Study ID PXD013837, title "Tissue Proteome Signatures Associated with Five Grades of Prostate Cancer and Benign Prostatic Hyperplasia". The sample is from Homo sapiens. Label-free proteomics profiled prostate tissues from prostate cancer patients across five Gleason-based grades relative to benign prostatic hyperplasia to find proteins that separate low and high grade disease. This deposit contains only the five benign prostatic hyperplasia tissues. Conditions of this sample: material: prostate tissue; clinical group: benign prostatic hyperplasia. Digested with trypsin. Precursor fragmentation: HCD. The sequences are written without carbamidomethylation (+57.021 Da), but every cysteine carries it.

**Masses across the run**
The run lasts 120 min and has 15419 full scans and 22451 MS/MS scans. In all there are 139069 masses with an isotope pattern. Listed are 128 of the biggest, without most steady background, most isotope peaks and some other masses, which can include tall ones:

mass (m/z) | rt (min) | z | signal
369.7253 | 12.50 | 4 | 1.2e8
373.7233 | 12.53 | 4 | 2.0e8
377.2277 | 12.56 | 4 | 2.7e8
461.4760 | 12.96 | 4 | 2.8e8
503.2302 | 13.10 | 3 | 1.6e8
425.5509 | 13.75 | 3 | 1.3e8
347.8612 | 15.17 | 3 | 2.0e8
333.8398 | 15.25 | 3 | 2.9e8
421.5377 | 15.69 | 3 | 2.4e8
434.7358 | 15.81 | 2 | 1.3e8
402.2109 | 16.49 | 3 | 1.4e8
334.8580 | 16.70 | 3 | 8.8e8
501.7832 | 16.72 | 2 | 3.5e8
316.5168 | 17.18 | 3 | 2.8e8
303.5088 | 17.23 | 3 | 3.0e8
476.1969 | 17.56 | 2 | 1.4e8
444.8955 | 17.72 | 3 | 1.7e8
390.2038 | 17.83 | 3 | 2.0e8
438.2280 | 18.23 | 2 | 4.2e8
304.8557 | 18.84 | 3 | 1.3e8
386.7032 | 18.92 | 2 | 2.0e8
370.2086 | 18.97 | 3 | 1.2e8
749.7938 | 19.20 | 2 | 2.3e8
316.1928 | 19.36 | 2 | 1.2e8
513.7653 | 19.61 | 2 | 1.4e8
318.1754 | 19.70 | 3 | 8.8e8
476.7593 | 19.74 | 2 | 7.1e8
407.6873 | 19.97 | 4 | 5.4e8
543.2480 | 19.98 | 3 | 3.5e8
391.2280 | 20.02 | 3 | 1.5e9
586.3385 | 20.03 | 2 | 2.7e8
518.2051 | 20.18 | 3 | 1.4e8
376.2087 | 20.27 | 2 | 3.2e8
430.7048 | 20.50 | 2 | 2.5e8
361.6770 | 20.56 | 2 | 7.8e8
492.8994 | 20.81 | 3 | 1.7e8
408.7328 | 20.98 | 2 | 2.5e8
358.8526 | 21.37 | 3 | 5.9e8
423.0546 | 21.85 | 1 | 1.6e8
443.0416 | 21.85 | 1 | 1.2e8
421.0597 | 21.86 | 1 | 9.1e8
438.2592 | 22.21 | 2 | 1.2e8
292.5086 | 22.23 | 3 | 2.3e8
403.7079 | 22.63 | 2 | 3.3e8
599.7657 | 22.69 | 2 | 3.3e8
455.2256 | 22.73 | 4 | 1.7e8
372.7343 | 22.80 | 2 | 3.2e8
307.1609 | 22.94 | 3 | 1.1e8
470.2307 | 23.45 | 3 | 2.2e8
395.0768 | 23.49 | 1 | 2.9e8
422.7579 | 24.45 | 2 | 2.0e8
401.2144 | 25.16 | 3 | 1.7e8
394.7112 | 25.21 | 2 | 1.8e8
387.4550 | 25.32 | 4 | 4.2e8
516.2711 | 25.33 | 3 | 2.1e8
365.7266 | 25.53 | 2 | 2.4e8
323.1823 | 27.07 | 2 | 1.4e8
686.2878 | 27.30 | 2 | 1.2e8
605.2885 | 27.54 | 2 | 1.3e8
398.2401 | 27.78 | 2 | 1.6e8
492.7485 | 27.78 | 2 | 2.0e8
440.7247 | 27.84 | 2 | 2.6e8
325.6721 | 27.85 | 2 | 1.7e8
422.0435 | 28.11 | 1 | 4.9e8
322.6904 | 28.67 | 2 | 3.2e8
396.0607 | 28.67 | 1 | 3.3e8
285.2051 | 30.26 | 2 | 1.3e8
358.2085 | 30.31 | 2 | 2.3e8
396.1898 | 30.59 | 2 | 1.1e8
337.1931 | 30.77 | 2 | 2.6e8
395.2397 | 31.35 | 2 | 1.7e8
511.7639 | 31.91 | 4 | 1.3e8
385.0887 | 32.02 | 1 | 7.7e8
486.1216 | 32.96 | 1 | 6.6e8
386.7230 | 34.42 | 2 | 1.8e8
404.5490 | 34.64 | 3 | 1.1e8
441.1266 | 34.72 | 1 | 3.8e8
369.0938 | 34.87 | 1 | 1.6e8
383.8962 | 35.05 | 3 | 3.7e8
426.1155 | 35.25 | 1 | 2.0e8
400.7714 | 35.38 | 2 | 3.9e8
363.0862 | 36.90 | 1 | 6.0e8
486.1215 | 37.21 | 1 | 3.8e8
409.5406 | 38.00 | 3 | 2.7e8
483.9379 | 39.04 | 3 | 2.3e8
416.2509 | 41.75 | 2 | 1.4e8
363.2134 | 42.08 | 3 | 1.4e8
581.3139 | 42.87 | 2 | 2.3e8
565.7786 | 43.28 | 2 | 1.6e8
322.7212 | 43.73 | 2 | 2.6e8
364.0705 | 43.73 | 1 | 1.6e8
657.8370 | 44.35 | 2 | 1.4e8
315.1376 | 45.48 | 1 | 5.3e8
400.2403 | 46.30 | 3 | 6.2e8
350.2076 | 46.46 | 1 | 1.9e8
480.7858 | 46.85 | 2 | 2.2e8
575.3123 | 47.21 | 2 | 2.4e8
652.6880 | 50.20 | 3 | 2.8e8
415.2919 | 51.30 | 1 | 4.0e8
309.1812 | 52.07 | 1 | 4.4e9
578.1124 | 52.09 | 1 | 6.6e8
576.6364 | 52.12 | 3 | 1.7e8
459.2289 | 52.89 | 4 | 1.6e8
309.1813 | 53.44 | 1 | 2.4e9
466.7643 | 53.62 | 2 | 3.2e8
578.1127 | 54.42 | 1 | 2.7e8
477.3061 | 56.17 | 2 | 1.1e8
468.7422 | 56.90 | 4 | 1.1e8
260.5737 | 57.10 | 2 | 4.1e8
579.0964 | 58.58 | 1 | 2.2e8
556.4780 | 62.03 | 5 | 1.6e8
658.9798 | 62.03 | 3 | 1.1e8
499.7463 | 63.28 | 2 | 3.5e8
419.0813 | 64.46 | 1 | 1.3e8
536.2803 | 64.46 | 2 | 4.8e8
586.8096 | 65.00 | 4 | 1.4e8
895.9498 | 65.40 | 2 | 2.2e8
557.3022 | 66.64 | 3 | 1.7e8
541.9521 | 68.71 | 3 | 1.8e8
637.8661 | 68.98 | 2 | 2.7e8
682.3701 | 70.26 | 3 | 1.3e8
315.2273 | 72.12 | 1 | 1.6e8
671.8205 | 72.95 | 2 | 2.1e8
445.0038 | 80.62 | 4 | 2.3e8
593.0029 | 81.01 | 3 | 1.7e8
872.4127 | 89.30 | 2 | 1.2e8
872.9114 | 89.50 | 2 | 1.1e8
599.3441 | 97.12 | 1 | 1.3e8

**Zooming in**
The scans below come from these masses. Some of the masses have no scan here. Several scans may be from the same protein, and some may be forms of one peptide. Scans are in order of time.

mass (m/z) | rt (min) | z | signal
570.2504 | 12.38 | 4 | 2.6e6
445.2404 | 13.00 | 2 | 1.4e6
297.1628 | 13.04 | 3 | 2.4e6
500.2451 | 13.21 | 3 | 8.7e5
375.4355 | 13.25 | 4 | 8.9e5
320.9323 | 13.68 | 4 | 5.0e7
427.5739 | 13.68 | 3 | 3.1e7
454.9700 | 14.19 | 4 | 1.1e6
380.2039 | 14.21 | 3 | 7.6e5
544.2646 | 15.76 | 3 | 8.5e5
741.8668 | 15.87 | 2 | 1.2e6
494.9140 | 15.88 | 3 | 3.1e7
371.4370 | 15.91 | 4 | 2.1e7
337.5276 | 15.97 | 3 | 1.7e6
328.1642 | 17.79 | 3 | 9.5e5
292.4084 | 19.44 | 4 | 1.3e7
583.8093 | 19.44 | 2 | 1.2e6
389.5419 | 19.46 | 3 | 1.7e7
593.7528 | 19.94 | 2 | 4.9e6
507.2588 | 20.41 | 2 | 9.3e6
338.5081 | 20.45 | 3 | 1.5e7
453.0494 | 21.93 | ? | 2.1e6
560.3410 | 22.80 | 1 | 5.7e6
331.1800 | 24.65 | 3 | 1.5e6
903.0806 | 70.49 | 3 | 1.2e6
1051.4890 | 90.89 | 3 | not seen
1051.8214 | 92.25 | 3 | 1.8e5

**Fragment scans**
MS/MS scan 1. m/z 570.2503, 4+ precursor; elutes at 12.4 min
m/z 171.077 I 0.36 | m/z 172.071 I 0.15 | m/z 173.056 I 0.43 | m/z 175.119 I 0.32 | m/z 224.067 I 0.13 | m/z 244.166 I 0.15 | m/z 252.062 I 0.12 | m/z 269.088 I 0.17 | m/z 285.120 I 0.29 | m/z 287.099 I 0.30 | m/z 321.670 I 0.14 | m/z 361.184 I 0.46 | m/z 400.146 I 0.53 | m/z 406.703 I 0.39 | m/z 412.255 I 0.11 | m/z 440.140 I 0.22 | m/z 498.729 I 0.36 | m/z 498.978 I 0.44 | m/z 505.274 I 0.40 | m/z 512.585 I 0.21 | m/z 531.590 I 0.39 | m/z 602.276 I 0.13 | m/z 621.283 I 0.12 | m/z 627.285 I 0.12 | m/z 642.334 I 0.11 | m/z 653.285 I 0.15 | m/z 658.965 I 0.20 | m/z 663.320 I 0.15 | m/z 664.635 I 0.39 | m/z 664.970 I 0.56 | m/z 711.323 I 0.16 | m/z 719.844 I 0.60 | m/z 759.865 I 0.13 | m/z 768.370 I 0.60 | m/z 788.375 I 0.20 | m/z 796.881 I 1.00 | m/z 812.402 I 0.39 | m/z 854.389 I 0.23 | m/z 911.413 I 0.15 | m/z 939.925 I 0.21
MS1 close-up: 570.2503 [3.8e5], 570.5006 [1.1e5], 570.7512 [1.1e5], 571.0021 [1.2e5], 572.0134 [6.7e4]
Best hit: no reliable match

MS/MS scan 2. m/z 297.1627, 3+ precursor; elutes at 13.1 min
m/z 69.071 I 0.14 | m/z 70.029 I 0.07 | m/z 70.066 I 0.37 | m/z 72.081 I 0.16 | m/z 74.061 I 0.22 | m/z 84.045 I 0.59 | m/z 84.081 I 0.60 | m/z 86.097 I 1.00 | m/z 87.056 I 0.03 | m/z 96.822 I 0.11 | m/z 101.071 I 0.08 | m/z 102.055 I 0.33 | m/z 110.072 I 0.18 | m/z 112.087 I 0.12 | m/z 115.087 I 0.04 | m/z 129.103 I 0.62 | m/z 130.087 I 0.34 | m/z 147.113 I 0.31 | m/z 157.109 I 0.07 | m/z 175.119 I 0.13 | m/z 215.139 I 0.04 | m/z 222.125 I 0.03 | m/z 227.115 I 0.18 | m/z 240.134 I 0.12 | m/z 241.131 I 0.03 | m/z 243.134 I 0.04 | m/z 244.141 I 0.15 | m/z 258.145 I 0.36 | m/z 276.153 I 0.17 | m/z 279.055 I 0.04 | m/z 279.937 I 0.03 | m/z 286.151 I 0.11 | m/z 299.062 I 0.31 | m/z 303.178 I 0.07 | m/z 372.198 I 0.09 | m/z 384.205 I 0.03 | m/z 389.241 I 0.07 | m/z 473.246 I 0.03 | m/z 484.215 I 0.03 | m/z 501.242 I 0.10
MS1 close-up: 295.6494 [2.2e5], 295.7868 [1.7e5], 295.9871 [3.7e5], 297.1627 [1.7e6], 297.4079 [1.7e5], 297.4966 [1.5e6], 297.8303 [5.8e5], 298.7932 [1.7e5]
Best hit: SRQELEK, strong, 95%
Peak annotations: 86.097 (Imm-L/I), 129.103 (y1-H2O), 84.081 (Imm-K-NH3), 84.045 (Imm-E-H2O), 258.145 (y2-H2O), 130.087 (y1-NH3), 102.055 (Imm-E), 147.113 (y1), 74.061 (y1^2+), 227.115 (b2-NH3), 276.153 (y2), 244.141 (b2), 112.087 (Imm-R-NH3), 501.242 (b4), 372.198 (b3), 101.071 (Imm-Q), 389.241 (y3), 243.134 (int EL), 215.139 (int EL-CO), 473.246 (a4), 484.215 (b4-NH3)

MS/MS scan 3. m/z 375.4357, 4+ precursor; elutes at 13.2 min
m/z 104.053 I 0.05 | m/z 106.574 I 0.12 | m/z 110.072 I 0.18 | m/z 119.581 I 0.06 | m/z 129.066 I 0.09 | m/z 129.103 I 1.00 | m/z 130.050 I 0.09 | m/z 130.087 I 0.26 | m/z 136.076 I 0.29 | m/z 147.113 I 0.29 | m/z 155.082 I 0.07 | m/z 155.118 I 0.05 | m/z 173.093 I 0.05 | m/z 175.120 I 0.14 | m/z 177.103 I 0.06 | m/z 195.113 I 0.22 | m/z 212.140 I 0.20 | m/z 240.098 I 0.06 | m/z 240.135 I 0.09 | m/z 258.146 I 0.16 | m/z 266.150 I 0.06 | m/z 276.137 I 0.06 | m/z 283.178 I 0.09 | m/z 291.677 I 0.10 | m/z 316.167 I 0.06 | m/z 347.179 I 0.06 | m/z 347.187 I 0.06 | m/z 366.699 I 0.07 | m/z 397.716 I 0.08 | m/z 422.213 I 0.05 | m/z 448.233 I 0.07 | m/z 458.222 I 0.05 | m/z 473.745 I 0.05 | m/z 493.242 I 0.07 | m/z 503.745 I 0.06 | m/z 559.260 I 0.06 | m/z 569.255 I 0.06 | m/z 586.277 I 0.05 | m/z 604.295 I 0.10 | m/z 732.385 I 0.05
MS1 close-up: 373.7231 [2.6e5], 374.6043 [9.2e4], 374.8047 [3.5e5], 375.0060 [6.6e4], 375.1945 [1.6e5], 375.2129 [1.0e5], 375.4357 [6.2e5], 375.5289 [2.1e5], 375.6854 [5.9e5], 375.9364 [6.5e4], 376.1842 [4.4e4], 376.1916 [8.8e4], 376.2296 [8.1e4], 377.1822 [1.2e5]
Best hit: KM[Oxidation]AEQYKEQAEK, very strong, 99%
Peak annotations: 129.103 (y1-H2O), 136.076 (Imm-Y), 147.113 (y1), 130.087 (y1-NH3), 212.140 (b2-CH4SO), 258.146 (y2-H2O), 604.295 (y5), 283.178 (b3-CH4SO), 448.233 (y7^2+), 366.699 (y6^2+), 503.745 (b8-H2O^2+), 276.137 (b2), 347.179 (b3), 347.187 (y3), 104.053 (Imm-M), 458.222 (y4-NH3), 732.385 (y6), 586.277 (y5-H2O)

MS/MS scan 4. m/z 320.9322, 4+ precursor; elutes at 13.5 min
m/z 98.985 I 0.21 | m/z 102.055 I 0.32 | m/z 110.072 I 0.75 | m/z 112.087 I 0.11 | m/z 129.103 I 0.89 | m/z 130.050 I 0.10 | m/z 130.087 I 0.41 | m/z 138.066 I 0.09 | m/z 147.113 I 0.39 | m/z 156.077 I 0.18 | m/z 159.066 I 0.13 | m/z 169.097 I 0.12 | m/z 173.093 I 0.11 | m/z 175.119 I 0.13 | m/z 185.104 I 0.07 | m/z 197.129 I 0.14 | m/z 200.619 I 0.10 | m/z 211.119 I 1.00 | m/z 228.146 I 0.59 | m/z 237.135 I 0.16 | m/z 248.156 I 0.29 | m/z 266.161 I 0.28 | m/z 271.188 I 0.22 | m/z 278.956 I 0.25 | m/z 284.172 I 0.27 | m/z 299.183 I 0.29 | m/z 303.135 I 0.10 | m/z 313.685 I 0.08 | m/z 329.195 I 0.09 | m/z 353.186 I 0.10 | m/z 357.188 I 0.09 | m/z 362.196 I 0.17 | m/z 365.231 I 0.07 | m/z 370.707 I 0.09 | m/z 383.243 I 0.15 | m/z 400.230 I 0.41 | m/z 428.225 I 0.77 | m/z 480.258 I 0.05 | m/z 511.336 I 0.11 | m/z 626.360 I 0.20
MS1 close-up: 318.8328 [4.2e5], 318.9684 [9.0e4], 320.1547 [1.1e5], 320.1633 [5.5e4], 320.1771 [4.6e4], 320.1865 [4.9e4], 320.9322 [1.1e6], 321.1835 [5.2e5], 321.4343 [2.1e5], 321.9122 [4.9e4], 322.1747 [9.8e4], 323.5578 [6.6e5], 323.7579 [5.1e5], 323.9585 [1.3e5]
Best hit: ARAELNDKVHK, very strong, 99%
Peak annotations: 211.119 (b2-NH3), 129.103 (y1-H2O), 428.225 (b4), 110.072 (Imm-H), 228.146 (b2), 400.230 (a4), 130.087 (y1-NH3), 147.113 (y1), 102.055 (Imm-E), 299.183 (b3), 266.161 (y2-H2O), 284.172 (y2), 271.188 (a3), 626.360 (y5), 362.196 (y6-NH3^2+), 237.135 (int VH), 383.243 (y3), 112.087 (Imm-R-NH3), 511.336 (y4), 370.707 (y6^2+), 357.188 (int RAE), 313.685 (y5^2+), 365.231 (y3-H2O), 480.258 (int DKVH)

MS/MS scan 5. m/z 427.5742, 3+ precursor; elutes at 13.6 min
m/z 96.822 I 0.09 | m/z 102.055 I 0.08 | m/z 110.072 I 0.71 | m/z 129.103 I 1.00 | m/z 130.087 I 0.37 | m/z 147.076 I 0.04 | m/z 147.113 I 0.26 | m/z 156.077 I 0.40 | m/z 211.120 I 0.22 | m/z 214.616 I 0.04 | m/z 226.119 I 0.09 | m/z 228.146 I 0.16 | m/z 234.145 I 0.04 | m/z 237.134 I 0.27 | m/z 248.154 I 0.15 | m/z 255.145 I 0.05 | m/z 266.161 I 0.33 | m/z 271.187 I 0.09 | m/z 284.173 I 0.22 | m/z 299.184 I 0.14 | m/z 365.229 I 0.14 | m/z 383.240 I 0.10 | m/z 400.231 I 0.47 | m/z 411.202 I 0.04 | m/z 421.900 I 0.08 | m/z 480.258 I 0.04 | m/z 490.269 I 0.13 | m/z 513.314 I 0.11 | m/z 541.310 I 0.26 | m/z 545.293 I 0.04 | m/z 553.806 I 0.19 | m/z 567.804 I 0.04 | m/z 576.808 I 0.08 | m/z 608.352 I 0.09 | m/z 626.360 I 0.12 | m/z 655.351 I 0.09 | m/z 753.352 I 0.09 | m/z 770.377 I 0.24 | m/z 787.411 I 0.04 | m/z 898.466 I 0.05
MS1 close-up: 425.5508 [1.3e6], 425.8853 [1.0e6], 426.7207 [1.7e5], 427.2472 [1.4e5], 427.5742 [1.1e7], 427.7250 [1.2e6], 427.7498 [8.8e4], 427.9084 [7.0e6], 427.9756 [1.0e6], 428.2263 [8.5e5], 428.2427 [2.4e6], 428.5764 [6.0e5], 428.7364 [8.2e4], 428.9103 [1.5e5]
The same neutral mass as scan 4, at another charge and at about the same time. Recurring here: scan 4's b2, b3, y1, y2, y3 and y5.
Best hit: ARAELNDKVHK, very strong, 99%
Peak annotations: 129.103 (y1-H2O), 110.072 (Imm-H), 130.087 (y1-NH3), 266.161 (y2-H2O), 237.134 (int VH), 541.310 (b5), 147.113 (y1), 770.377 (b7), 284.173 (y2), 211.120 (b2-NH3), 228.146 (b2), 299.184 (b3), 365.229 (y3-H2O), 490.269 (b9-H2O^2+), 626.360 (y5), 513.314 (a5), 383.240 (y3), 271.187 (a3), 655.351 (b6), 608.352 (y5-H2O), 753.352 (b7-NH3), 421.900 (prec-NH3^3+), 102.055 (Imm-E), 898.466 (b8), 567.804 (b10^2+), 411.202 (b4-NH3), 480.258 (int DKVH), 214.616 (b4^2+)

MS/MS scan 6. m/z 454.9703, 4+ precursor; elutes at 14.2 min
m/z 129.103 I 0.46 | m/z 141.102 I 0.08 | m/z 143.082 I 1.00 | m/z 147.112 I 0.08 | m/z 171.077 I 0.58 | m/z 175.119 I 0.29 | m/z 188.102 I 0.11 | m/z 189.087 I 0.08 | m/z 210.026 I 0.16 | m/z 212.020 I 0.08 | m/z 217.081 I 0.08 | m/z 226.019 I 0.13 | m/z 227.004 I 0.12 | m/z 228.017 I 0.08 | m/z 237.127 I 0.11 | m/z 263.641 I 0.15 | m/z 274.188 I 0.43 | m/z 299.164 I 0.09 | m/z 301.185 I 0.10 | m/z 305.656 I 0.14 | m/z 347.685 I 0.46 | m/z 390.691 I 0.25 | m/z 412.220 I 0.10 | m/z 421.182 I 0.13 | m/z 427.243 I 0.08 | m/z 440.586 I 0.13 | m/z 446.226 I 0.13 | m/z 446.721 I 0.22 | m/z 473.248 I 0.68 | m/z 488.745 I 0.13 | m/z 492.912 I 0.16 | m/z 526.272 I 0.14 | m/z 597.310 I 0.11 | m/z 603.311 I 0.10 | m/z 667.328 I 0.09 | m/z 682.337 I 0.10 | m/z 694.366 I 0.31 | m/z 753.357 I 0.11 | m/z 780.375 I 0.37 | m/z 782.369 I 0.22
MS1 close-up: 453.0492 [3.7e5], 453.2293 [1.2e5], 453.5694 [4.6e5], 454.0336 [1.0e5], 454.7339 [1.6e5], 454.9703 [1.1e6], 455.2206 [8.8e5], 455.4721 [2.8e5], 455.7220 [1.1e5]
Best hit: GP[Oxidation]P[Oxidation]GP[Oxidation]P[Oxidation]GKDGLP[Oxidation]GHP[Oxidation]GQR, moderate, 75%
Peak annotations: 143.082 (a2), 473.248 (y4), 171.077 (b2), 780.375 (y7), 175.119 (y1), 390.691 (y7^2+), 492.912 (y14^3+), 305.656 (y5^2+), 421.182 (int P[Oxidation]GHP[Oxidation]), 597.310 (y11^2+), 237.127 (y4^2+), 682.337 (y13^2+), 412.220 (int P[Oxidation]P[Oxidation]GK), 667.328 (y6)

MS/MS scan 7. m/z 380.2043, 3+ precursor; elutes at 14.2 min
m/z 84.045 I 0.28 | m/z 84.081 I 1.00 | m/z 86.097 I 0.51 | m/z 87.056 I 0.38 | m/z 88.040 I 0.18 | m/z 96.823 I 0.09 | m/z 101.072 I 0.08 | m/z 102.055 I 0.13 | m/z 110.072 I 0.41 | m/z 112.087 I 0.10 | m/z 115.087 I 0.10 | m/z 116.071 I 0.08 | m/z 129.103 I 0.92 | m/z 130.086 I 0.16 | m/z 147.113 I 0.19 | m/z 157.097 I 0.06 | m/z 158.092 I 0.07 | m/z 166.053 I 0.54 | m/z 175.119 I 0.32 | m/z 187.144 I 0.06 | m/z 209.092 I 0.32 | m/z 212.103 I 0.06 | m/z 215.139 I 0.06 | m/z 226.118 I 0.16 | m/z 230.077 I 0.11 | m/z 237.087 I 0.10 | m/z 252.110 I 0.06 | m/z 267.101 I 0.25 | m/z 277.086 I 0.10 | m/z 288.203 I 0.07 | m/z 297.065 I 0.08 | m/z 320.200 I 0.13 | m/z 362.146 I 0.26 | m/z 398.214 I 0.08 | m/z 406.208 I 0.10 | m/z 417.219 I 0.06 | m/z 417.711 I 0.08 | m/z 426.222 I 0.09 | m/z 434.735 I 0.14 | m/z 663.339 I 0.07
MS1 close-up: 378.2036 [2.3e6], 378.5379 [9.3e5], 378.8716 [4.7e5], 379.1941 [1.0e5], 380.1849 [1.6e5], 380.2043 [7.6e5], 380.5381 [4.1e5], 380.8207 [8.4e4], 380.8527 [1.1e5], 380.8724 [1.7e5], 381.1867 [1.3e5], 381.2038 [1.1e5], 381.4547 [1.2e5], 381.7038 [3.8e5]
Best hit: NGVNDIKNHK, strong, 90%
Peak annotations: 84.081 (Imm-K-NH3), 129.103 (y1-H2O), 86.097 (Imm-L/I), 110.072 (Imm-H), 87.056 (a1), 147.113 (y1), 88.040 (Imm-D), 130.086 (y1-NH3), 434.735 (y7^2+), 320.200 (y5^2+), 426.222 (y7-NH3^2+), 398.214 (y3)

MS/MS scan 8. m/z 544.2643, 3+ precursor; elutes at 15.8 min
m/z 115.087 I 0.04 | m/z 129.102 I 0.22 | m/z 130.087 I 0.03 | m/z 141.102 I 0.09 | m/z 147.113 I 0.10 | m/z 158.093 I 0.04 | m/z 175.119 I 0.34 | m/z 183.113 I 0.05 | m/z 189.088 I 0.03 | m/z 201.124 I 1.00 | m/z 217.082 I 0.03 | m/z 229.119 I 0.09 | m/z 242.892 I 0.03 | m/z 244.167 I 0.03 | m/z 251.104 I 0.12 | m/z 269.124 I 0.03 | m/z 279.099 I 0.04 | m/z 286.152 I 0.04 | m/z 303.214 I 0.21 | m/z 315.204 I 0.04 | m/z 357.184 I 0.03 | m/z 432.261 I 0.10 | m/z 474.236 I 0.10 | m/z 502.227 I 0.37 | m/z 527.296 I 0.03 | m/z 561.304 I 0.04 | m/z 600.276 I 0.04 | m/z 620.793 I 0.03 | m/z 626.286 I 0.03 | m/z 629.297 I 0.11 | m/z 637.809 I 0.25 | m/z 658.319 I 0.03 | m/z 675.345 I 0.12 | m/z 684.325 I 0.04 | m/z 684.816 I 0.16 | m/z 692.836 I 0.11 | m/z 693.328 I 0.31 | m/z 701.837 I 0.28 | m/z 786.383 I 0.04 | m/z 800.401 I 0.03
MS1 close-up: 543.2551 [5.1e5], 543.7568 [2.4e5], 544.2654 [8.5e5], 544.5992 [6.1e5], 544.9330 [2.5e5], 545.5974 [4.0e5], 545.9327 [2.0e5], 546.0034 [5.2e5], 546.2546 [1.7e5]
Best hit: DLQARDEQNEEKR, very strong, 99%
Peak annotations: 201.124 (a2), 175.119 (y1), 693.328 (y11-NH3^2+), 701.837 (y11^2+), 637.809 (y10^2+), 303.214 (y2), 675.345 (y5), 692.836 (y11-H2O^2+), 629.297 (y10-NH3^2+), 432.261 (y3), 229.119 (b2), 158.093 (y1-NH3), 600.276 (b10^2+), 561.304 (y4), 786.383 (y6-NH3), 357.184 (b3), 658.319 (y5-NH3)

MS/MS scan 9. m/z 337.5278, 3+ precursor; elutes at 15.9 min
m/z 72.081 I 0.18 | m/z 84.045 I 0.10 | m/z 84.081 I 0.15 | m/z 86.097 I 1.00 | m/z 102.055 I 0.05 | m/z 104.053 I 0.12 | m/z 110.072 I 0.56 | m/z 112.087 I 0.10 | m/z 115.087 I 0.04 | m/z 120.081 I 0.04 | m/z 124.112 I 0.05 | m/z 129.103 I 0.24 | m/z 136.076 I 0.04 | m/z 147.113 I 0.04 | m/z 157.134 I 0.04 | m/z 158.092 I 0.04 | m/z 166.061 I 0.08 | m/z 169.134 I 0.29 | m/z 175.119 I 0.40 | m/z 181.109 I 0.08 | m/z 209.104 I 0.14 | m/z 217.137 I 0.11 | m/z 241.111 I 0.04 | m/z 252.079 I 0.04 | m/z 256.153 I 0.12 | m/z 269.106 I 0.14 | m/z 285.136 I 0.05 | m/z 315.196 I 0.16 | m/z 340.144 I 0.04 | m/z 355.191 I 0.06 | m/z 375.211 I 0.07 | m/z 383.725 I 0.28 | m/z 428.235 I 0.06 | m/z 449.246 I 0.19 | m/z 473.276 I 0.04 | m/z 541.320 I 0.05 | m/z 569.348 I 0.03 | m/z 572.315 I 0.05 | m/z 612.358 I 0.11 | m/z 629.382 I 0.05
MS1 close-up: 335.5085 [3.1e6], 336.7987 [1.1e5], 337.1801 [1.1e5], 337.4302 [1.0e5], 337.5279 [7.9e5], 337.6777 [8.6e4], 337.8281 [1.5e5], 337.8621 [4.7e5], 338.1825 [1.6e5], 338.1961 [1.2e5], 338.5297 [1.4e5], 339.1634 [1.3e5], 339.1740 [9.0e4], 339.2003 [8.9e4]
Best hit: IMHAINRR, very strong, 98%
Peak annotations: 86.097 (Imm-L/I), 110.072 (Imm-H), 175.119 (y1), 383.725 (y6^2+), 449.246 (y7^2+), 315.196 (y5^2+), 209.104 (int HA), 269.106 (int MH), 256.153 (y6^3+), 104.053 (Imm-M), 612.358 (y5-NH3), 217.137 (a2), 112.087 (Imm-R-NH3), 181.109 (int HA-CO), 375.211 (y6-NH3^2+), 428.235 (y3-NH3), 541.320 (y4-NH3), 629.382 (y5), 158.092 (y1-NH3), 340.144 (int MHA), 241.111 (int MH-CO)

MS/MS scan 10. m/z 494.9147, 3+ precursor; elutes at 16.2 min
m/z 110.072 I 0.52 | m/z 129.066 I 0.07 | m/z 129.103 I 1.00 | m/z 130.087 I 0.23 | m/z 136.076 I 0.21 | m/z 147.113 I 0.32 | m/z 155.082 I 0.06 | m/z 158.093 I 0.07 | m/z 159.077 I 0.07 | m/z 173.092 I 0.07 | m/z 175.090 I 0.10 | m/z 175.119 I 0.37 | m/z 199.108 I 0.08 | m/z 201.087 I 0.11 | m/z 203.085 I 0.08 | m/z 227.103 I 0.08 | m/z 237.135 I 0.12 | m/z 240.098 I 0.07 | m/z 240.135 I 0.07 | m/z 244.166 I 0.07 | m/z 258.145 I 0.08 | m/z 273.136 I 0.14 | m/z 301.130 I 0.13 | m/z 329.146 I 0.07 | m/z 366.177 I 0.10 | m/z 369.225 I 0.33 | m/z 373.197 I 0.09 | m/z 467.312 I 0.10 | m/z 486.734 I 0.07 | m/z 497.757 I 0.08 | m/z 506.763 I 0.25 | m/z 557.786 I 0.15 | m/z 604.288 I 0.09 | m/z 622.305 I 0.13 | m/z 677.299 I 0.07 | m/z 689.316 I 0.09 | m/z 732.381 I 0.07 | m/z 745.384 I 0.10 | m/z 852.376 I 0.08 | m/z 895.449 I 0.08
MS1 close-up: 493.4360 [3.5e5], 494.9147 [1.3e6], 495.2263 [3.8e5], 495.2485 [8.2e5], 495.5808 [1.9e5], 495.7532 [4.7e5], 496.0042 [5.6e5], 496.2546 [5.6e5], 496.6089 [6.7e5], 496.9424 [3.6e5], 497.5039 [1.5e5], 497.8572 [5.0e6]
Compared with scan 3, the neutral mass is about 15.99 Da lighter. The peaks in common include scan 3's y1, y5 and y6.
Best hit: KMAEQYKEQAEK, strong, 90%
Peak annotations: 129.103 (y1-H2O), 147.113 (y1), 130.087 (y1-NH3), 136.076 (Imm-Y), 604.288 (y5), 895.449 (y7), 258.145 (y2-H2O), 732.381 (y6)

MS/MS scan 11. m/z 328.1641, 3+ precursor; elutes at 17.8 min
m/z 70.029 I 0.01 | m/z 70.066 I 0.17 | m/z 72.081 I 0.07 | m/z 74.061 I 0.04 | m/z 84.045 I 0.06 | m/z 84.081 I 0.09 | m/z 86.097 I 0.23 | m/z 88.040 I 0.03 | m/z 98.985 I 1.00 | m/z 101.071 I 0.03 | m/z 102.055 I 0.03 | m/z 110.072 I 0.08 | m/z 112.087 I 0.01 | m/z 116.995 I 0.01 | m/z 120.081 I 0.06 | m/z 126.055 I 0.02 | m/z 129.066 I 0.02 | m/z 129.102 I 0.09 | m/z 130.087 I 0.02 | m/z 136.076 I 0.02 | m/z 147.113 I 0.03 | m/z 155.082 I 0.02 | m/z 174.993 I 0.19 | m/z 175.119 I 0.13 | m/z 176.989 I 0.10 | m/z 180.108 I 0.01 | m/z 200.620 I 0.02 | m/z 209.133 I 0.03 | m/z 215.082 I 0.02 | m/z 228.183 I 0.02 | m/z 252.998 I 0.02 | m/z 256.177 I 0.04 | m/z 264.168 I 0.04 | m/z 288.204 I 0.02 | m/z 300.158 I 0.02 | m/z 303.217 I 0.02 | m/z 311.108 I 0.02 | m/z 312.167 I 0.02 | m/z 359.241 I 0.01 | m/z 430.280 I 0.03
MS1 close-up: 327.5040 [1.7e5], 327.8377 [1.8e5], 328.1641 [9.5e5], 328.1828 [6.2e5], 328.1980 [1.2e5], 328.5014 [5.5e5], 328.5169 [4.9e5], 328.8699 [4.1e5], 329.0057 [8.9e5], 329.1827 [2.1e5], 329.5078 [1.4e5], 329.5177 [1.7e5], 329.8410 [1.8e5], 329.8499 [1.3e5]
Best hit: M[Oxidation]GFVDNKR, strong, 90%
Peak annotations: 175.119 (y1), 84.081 (Imm-K-NH3), 72.081 (Imm-V), 120.081 (Imm-F), 209.133 (y3^2+), 88.040 (Imm-D), 303.217 (y2), 200.620 (y3-NH3^2+), 112.087 (Imm-R-NH3)

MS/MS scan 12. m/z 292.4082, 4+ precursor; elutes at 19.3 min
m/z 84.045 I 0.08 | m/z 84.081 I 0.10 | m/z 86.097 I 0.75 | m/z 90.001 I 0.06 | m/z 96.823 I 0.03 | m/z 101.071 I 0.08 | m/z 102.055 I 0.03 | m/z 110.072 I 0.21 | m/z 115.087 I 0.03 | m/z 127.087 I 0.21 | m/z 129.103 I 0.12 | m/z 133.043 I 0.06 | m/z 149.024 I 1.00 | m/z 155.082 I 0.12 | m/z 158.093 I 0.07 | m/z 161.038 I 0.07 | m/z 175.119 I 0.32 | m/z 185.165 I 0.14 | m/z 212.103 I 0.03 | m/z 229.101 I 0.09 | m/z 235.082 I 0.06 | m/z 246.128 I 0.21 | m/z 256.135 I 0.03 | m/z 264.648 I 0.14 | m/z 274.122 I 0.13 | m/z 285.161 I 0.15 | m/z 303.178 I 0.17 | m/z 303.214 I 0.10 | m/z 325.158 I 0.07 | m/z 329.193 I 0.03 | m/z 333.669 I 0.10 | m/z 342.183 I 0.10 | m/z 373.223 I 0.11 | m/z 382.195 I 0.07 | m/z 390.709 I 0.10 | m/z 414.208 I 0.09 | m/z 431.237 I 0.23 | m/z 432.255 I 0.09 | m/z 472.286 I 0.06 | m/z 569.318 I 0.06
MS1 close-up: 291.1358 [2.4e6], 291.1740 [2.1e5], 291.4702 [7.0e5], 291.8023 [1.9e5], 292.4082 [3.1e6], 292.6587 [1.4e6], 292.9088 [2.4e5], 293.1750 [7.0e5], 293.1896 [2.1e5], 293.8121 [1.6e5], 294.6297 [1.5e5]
Best hit: CIIPNHEKR, very strong, 99%
Peak annotations: 86.097 (Imm-L/I), 175.119 (y1), 246.128 (a2), 110.072 (Imm-H), 285.161 (y4^2+), 274.122 (b2), 333.669 (y5-NH3^2+), 303.214 (y2), 84.081 (Imm-K-NH3), 342.183 (y5^2+), 390.709 (y6^2+), 432.255 (y3), 84.045 (Imm-E-H2O), 382.195 (y6-NH3^2+), 158.093 (y1-NH3), 569.318 (y4), 133.043 (a1), 102.055 (Imm-E), 212.103 (int PN)

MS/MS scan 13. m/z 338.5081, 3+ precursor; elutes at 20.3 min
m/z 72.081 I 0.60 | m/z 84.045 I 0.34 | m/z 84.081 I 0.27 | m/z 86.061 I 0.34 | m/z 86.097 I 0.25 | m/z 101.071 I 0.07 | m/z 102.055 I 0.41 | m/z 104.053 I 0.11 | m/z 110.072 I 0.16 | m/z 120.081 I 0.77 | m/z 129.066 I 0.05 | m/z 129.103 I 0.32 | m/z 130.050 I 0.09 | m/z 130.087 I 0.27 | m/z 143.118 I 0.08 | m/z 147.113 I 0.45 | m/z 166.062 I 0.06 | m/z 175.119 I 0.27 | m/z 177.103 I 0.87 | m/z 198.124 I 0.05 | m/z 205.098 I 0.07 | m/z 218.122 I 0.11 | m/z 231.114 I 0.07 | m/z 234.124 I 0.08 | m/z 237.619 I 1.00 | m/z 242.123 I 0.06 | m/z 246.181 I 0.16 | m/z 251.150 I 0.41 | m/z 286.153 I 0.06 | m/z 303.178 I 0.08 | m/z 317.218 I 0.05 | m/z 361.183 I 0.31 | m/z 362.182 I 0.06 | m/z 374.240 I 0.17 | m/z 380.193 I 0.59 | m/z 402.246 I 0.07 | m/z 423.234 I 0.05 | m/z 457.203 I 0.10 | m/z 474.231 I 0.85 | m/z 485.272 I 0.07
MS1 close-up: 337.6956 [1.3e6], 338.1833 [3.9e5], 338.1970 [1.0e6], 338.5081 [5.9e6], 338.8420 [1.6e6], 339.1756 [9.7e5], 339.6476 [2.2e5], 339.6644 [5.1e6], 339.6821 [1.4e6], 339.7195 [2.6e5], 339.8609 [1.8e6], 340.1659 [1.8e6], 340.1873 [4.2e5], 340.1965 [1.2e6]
Best hit: LHEMEGAVK, very strong, 99%
Peak annotations: 72.081 (Imm-V), 380.193 (b3), 147.113 (y1), 251.150 (b2), 102.055 (Imm-E), 84.045 (Imm-E-H2O), 129.103 (y1-H2O), 84.081 (Imm-K-NH3), 130.087 (y1-NH3), 86.097 (Imm-L/I), 374.240 (y4), 246.181 (y2), 110.072 (Imm-H), 104.053 (Imm-M), 485.272 (y5-H2O), 362.182 (b3-H2O), 317.218 (y3)

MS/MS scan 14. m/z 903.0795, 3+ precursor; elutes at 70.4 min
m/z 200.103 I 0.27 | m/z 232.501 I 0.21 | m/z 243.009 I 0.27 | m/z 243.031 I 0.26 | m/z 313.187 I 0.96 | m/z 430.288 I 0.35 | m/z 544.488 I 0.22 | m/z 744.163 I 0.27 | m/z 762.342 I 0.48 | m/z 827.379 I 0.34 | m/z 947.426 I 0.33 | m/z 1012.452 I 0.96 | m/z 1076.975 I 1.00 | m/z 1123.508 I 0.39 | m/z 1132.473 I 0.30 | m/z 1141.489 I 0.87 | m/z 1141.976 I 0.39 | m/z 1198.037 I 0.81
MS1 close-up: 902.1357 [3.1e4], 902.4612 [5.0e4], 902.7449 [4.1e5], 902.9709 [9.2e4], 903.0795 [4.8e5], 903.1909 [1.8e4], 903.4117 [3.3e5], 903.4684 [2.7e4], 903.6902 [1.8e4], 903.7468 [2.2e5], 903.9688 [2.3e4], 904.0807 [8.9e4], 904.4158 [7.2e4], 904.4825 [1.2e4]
Best hit: IAQLEEELEEEQGN[Deamidated]MEAMSDRVR, weak, 55%; alternatively IAQLEEELEEEQ[Deamidated]GNMEAMSDRVR, very weak, 30%
Same sequence; the site is what is uncertain.
Peak annotations (top candidate): 1076.975 (y18^2+), 1012.452 (y17^2+), 313.187 (b3), 1141.489 (y19^2+), 1198.037 (y20^2+), 762.342 (y13^2+), 430.288 (y3), 200.103 (int AQ)

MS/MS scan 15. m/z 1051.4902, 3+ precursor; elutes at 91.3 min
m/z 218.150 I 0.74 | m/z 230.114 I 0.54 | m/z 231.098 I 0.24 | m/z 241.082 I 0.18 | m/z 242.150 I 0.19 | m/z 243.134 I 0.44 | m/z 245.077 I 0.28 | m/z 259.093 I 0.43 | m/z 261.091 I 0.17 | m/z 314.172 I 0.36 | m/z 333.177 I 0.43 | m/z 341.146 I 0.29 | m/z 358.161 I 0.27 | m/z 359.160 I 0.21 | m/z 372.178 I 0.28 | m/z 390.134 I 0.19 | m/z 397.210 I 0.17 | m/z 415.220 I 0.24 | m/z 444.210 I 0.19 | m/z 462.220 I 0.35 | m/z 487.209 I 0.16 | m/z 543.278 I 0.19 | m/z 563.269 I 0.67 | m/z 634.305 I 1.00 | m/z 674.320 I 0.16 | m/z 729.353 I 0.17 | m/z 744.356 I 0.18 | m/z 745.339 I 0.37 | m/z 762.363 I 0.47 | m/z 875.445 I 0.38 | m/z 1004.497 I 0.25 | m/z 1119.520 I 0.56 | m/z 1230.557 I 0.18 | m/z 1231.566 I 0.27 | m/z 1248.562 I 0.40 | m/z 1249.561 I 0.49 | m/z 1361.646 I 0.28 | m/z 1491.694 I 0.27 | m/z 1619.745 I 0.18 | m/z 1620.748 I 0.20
Best hit: ALETQMEEMKTQLEELEDELQATEDAK, very strong, 99%
Peak annotations: 634.305 (y6), 218.150 (y2), 563.269 (y5), 1119.520 (y10), 230.114 (int TQ), 1249.561 (y11 M+1), 762.363 (y7), 243.134 (int LE), 333.177 (y3), 259.093 (int EE), 1248.562 (y11), 875.445 (y8), 745.339 (y7-NH3), 314.172 (b3), 462.220 (y4), 245.077 (int ED), 372.178 (int LEE), 1361.646 (y12), 1231.566 (y21-NH3^2+), 358.161 (int LED), 1004.497 (y9), 415.220 (b4), 231.098 (int ET), 1620.748 (y14 M+1), 543.278 (b5), 390.134 (int MEE), 444.210 (y4-H2O), 242.150 (int QL), 1619.745 (y14), 241.082 (int EE-H2O), 1230.557 (y11-H2O), 744.356 (y7-H2O), 397.210 (b4-H2O), 261.091 (int ME), 674.320 (b6)

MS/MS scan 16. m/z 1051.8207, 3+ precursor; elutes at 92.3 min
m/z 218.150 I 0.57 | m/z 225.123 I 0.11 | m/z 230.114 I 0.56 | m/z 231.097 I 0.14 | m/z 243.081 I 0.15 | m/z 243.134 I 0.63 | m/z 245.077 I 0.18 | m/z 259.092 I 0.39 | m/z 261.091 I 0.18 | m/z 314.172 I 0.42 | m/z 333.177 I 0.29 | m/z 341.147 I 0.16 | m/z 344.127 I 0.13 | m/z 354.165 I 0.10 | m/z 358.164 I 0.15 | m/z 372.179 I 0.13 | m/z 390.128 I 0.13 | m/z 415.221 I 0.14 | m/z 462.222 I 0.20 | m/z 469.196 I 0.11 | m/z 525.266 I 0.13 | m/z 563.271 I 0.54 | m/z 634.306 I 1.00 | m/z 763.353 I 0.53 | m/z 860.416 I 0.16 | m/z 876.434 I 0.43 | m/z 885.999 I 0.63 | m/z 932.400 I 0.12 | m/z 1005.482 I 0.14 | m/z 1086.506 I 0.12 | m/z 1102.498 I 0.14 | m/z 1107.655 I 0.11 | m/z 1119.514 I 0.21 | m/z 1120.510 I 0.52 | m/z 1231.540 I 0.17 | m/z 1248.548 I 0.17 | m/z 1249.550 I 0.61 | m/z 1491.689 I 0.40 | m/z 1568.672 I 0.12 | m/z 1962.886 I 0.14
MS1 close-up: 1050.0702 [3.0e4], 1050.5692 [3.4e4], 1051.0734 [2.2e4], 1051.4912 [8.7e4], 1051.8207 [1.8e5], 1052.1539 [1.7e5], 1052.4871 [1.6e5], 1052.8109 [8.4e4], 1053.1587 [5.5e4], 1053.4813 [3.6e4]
Compared with scan 15, this peptide measures about 0.99 Da heavier. Recurring here: that scan's b3, b4, y2, y3, y4, y5 and y6. Shifted by that mass: that scan's y7 to 763.353, y8 to 876.434, y9 to 1005.482, y10 to 1120.510, y11 to 1249.550.
Best hit: ALETQMEEMKTQLEELEDELQ[Deamidated]ATEDAK, very strong, 99%
Peak annotations: 634.306 (y6), 243.134 (int LE), 1249.550 (y11), 218.150 (y2), 230.114 (int TQ), 563.271 (y5), 763.353 (y7), 1120.510 (y10), 876.434 (y8), 314.172 (b3), 1491.689 (y13), 259.092 (int EE), 333.177 (y3), 462.222 (y4), 261.091 (int ME), 245.077 (int ED), 1231.540 (y11-H2O), 358.164 (int LED), 243.081 (int ME-H2O), 1962.886 (y17), 1102.498 (y10-H2O), 415.221 (b4), 1005.482 (y9), 231.097 (int ET), 525.266 (b5-H2O), 372.179 (int LEE), 932.400 (b8), 225.123 (int LE-H2O), 354.165 (int LEE-H2O)

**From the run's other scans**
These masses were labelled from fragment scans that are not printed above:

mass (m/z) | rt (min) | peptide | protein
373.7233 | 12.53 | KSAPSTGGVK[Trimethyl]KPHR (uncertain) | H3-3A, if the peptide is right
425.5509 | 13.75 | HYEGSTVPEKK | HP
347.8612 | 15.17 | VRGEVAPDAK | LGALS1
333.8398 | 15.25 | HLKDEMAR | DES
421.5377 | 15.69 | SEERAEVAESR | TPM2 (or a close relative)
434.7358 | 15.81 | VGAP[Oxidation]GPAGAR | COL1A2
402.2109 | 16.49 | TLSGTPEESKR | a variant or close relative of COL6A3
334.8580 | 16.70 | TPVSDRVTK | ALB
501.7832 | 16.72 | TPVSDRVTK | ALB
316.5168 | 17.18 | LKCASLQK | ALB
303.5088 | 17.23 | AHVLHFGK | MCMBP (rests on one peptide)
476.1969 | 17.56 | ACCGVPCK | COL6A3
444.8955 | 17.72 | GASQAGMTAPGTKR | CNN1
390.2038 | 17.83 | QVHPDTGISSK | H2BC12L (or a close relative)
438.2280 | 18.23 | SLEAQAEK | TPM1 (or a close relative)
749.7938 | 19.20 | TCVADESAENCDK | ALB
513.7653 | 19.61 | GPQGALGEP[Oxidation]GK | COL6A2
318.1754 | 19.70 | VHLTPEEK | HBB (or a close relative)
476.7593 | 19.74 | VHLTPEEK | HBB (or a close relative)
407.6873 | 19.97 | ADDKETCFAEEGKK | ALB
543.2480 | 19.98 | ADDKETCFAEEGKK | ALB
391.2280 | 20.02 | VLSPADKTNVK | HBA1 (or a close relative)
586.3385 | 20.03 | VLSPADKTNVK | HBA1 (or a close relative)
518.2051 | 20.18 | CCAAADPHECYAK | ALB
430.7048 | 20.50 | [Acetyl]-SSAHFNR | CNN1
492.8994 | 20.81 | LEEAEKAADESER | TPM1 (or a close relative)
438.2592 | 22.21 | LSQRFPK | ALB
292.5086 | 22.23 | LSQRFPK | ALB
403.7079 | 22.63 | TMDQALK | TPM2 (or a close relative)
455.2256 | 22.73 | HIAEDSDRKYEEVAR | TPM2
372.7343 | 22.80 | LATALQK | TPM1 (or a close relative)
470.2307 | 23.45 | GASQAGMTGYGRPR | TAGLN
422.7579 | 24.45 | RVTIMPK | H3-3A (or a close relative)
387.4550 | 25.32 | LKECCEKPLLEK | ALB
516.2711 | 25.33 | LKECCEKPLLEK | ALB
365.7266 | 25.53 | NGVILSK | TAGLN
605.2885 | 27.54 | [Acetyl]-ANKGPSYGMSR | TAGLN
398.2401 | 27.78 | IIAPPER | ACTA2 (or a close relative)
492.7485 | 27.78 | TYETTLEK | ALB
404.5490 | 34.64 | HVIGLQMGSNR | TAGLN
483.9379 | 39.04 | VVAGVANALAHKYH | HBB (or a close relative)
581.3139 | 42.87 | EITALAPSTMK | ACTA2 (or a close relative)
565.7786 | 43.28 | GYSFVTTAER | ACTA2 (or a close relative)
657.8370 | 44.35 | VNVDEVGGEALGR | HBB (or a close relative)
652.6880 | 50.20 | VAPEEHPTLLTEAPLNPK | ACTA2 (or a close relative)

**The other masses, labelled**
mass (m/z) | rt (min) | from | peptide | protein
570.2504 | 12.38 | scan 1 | unlabelled | -
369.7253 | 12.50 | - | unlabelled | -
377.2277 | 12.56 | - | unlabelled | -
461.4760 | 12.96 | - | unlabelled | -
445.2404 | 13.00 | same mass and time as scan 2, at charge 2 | SRQELEK | MYH11
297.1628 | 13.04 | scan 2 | SRQELEK | MYH11
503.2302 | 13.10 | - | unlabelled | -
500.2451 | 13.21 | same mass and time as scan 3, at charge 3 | KM[Oxidation]AEQYKEQAEK | MYH11
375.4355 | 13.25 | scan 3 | KM[Oxidation]AEQYKEQAEK | MYH11
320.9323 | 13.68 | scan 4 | ARAELNDKVHK | MYH11
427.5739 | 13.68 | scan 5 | ARAELNDKVHK | MYH11
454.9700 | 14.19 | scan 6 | GP[Oxidation]P[Oxidation]GP[Oxidation]P[Oxidation]GKDGLP[Oxidation]GHP[Oxidation]GQR (uncertain) | COL5A1 (or a close relative), if the peptide is right
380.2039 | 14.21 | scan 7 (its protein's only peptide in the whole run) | NGVNDIKNHK | PRKACA (rests on one peptide)
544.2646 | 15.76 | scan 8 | DLQARDEQNEEKR | MYH11
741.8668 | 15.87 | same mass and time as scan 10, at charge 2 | KMAEQYKEQAEK | MYH11
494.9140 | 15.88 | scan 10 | KMAEQYKEQAEK | MYH11
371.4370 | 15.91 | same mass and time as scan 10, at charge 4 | KMAEQYKEQAEK | MYH11
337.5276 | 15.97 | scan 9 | IMHAINRR | DPP4
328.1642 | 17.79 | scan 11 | M[Oxidation]GFVDNKR | DPP4
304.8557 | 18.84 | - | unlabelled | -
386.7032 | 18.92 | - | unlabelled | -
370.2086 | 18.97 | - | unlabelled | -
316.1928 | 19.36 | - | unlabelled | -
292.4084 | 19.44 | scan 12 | CIIPNHEKR | MYH11 (or a close relative)
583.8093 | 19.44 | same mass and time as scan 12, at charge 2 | CIIPNHEKR | MYH11 (or a close relative)
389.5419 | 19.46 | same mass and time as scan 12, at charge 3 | CIIPNHEKR | MYH11 (or a close relative)
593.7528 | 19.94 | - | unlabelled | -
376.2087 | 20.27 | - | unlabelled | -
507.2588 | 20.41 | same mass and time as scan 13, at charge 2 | LHEMEGAVK | MYH11
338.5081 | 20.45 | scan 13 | LHEMEGAVK | MYH11
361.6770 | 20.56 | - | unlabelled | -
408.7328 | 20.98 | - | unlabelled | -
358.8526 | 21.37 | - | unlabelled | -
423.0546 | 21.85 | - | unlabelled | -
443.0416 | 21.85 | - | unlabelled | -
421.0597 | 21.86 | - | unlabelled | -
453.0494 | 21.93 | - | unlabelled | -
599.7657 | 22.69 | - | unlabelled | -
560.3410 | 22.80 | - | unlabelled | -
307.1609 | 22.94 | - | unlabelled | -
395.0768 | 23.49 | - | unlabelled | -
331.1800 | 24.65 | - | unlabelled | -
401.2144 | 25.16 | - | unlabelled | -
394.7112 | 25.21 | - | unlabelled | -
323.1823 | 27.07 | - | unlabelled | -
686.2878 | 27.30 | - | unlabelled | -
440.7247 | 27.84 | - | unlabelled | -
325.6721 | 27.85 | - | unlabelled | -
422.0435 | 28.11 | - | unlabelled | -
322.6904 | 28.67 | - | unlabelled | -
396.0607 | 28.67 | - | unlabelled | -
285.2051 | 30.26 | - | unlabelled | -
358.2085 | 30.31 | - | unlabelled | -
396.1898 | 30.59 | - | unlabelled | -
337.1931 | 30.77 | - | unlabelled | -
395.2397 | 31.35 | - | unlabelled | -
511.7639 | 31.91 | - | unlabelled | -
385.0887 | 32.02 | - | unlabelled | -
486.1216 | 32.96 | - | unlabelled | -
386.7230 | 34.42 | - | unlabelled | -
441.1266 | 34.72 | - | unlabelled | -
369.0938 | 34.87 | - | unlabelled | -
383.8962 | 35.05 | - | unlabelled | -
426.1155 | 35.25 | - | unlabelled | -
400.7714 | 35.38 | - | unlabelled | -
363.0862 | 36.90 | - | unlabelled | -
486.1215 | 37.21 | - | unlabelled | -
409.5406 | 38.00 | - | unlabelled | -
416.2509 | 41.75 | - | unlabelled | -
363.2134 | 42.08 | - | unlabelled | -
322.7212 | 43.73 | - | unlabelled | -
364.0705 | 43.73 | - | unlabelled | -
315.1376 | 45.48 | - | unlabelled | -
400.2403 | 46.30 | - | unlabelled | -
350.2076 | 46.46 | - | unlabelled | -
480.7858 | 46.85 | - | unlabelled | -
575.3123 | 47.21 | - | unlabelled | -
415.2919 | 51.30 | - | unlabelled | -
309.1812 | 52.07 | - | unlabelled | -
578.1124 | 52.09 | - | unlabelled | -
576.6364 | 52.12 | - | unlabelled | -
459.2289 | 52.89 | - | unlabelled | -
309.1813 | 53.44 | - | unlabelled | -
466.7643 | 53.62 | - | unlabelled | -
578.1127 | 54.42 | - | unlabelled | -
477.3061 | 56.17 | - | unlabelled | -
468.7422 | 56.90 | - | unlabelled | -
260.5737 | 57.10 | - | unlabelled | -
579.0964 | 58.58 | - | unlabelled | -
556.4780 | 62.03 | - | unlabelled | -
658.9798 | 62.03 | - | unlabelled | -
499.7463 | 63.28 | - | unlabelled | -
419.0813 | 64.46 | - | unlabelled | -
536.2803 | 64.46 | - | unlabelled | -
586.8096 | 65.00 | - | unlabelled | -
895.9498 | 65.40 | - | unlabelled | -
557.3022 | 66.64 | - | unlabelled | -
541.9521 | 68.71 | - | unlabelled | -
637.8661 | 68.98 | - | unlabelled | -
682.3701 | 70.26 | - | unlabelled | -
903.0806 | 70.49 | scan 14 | IAQLEEELEEEQGN[Deamidated]MEAMSDRVR (uncertain) | MYH11, if the peptide is right
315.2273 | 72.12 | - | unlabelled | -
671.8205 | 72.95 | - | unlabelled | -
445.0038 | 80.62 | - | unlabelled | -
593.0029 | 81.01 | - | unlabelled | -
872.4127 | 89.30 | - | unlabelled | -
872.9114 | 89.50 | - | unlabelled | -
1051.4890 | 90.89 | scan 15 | ALETQMEEMKTQLEELEDELQATEDAK | MYH11
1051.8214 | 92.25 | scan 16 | ALETQMEEMKTQLEELEDELQ[Deamidated]ATEDAK | MYH11
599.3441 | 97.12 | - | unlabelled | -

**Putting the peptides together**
- Scans 2, 3, 4, 5, 8, 10, 12, 13, 15 and 16: 7 peptides of Myosin-11 (MYH11, P35749). These scans cover residues 678-686, 1049-1055, 1274-1284, 1536-1562, 1579-1591, 1801-1809 and 1863-1874 of its 1972 residues. 1 of the peptides could also come from a close relative. Scan 14 may belong here too.
- Scans 9 and 11: 2 peptides of Dipeptidyl peptidase 4 (DPP4, P27487). These scans cover residues 590-597 and 616-623 of its 766 residues.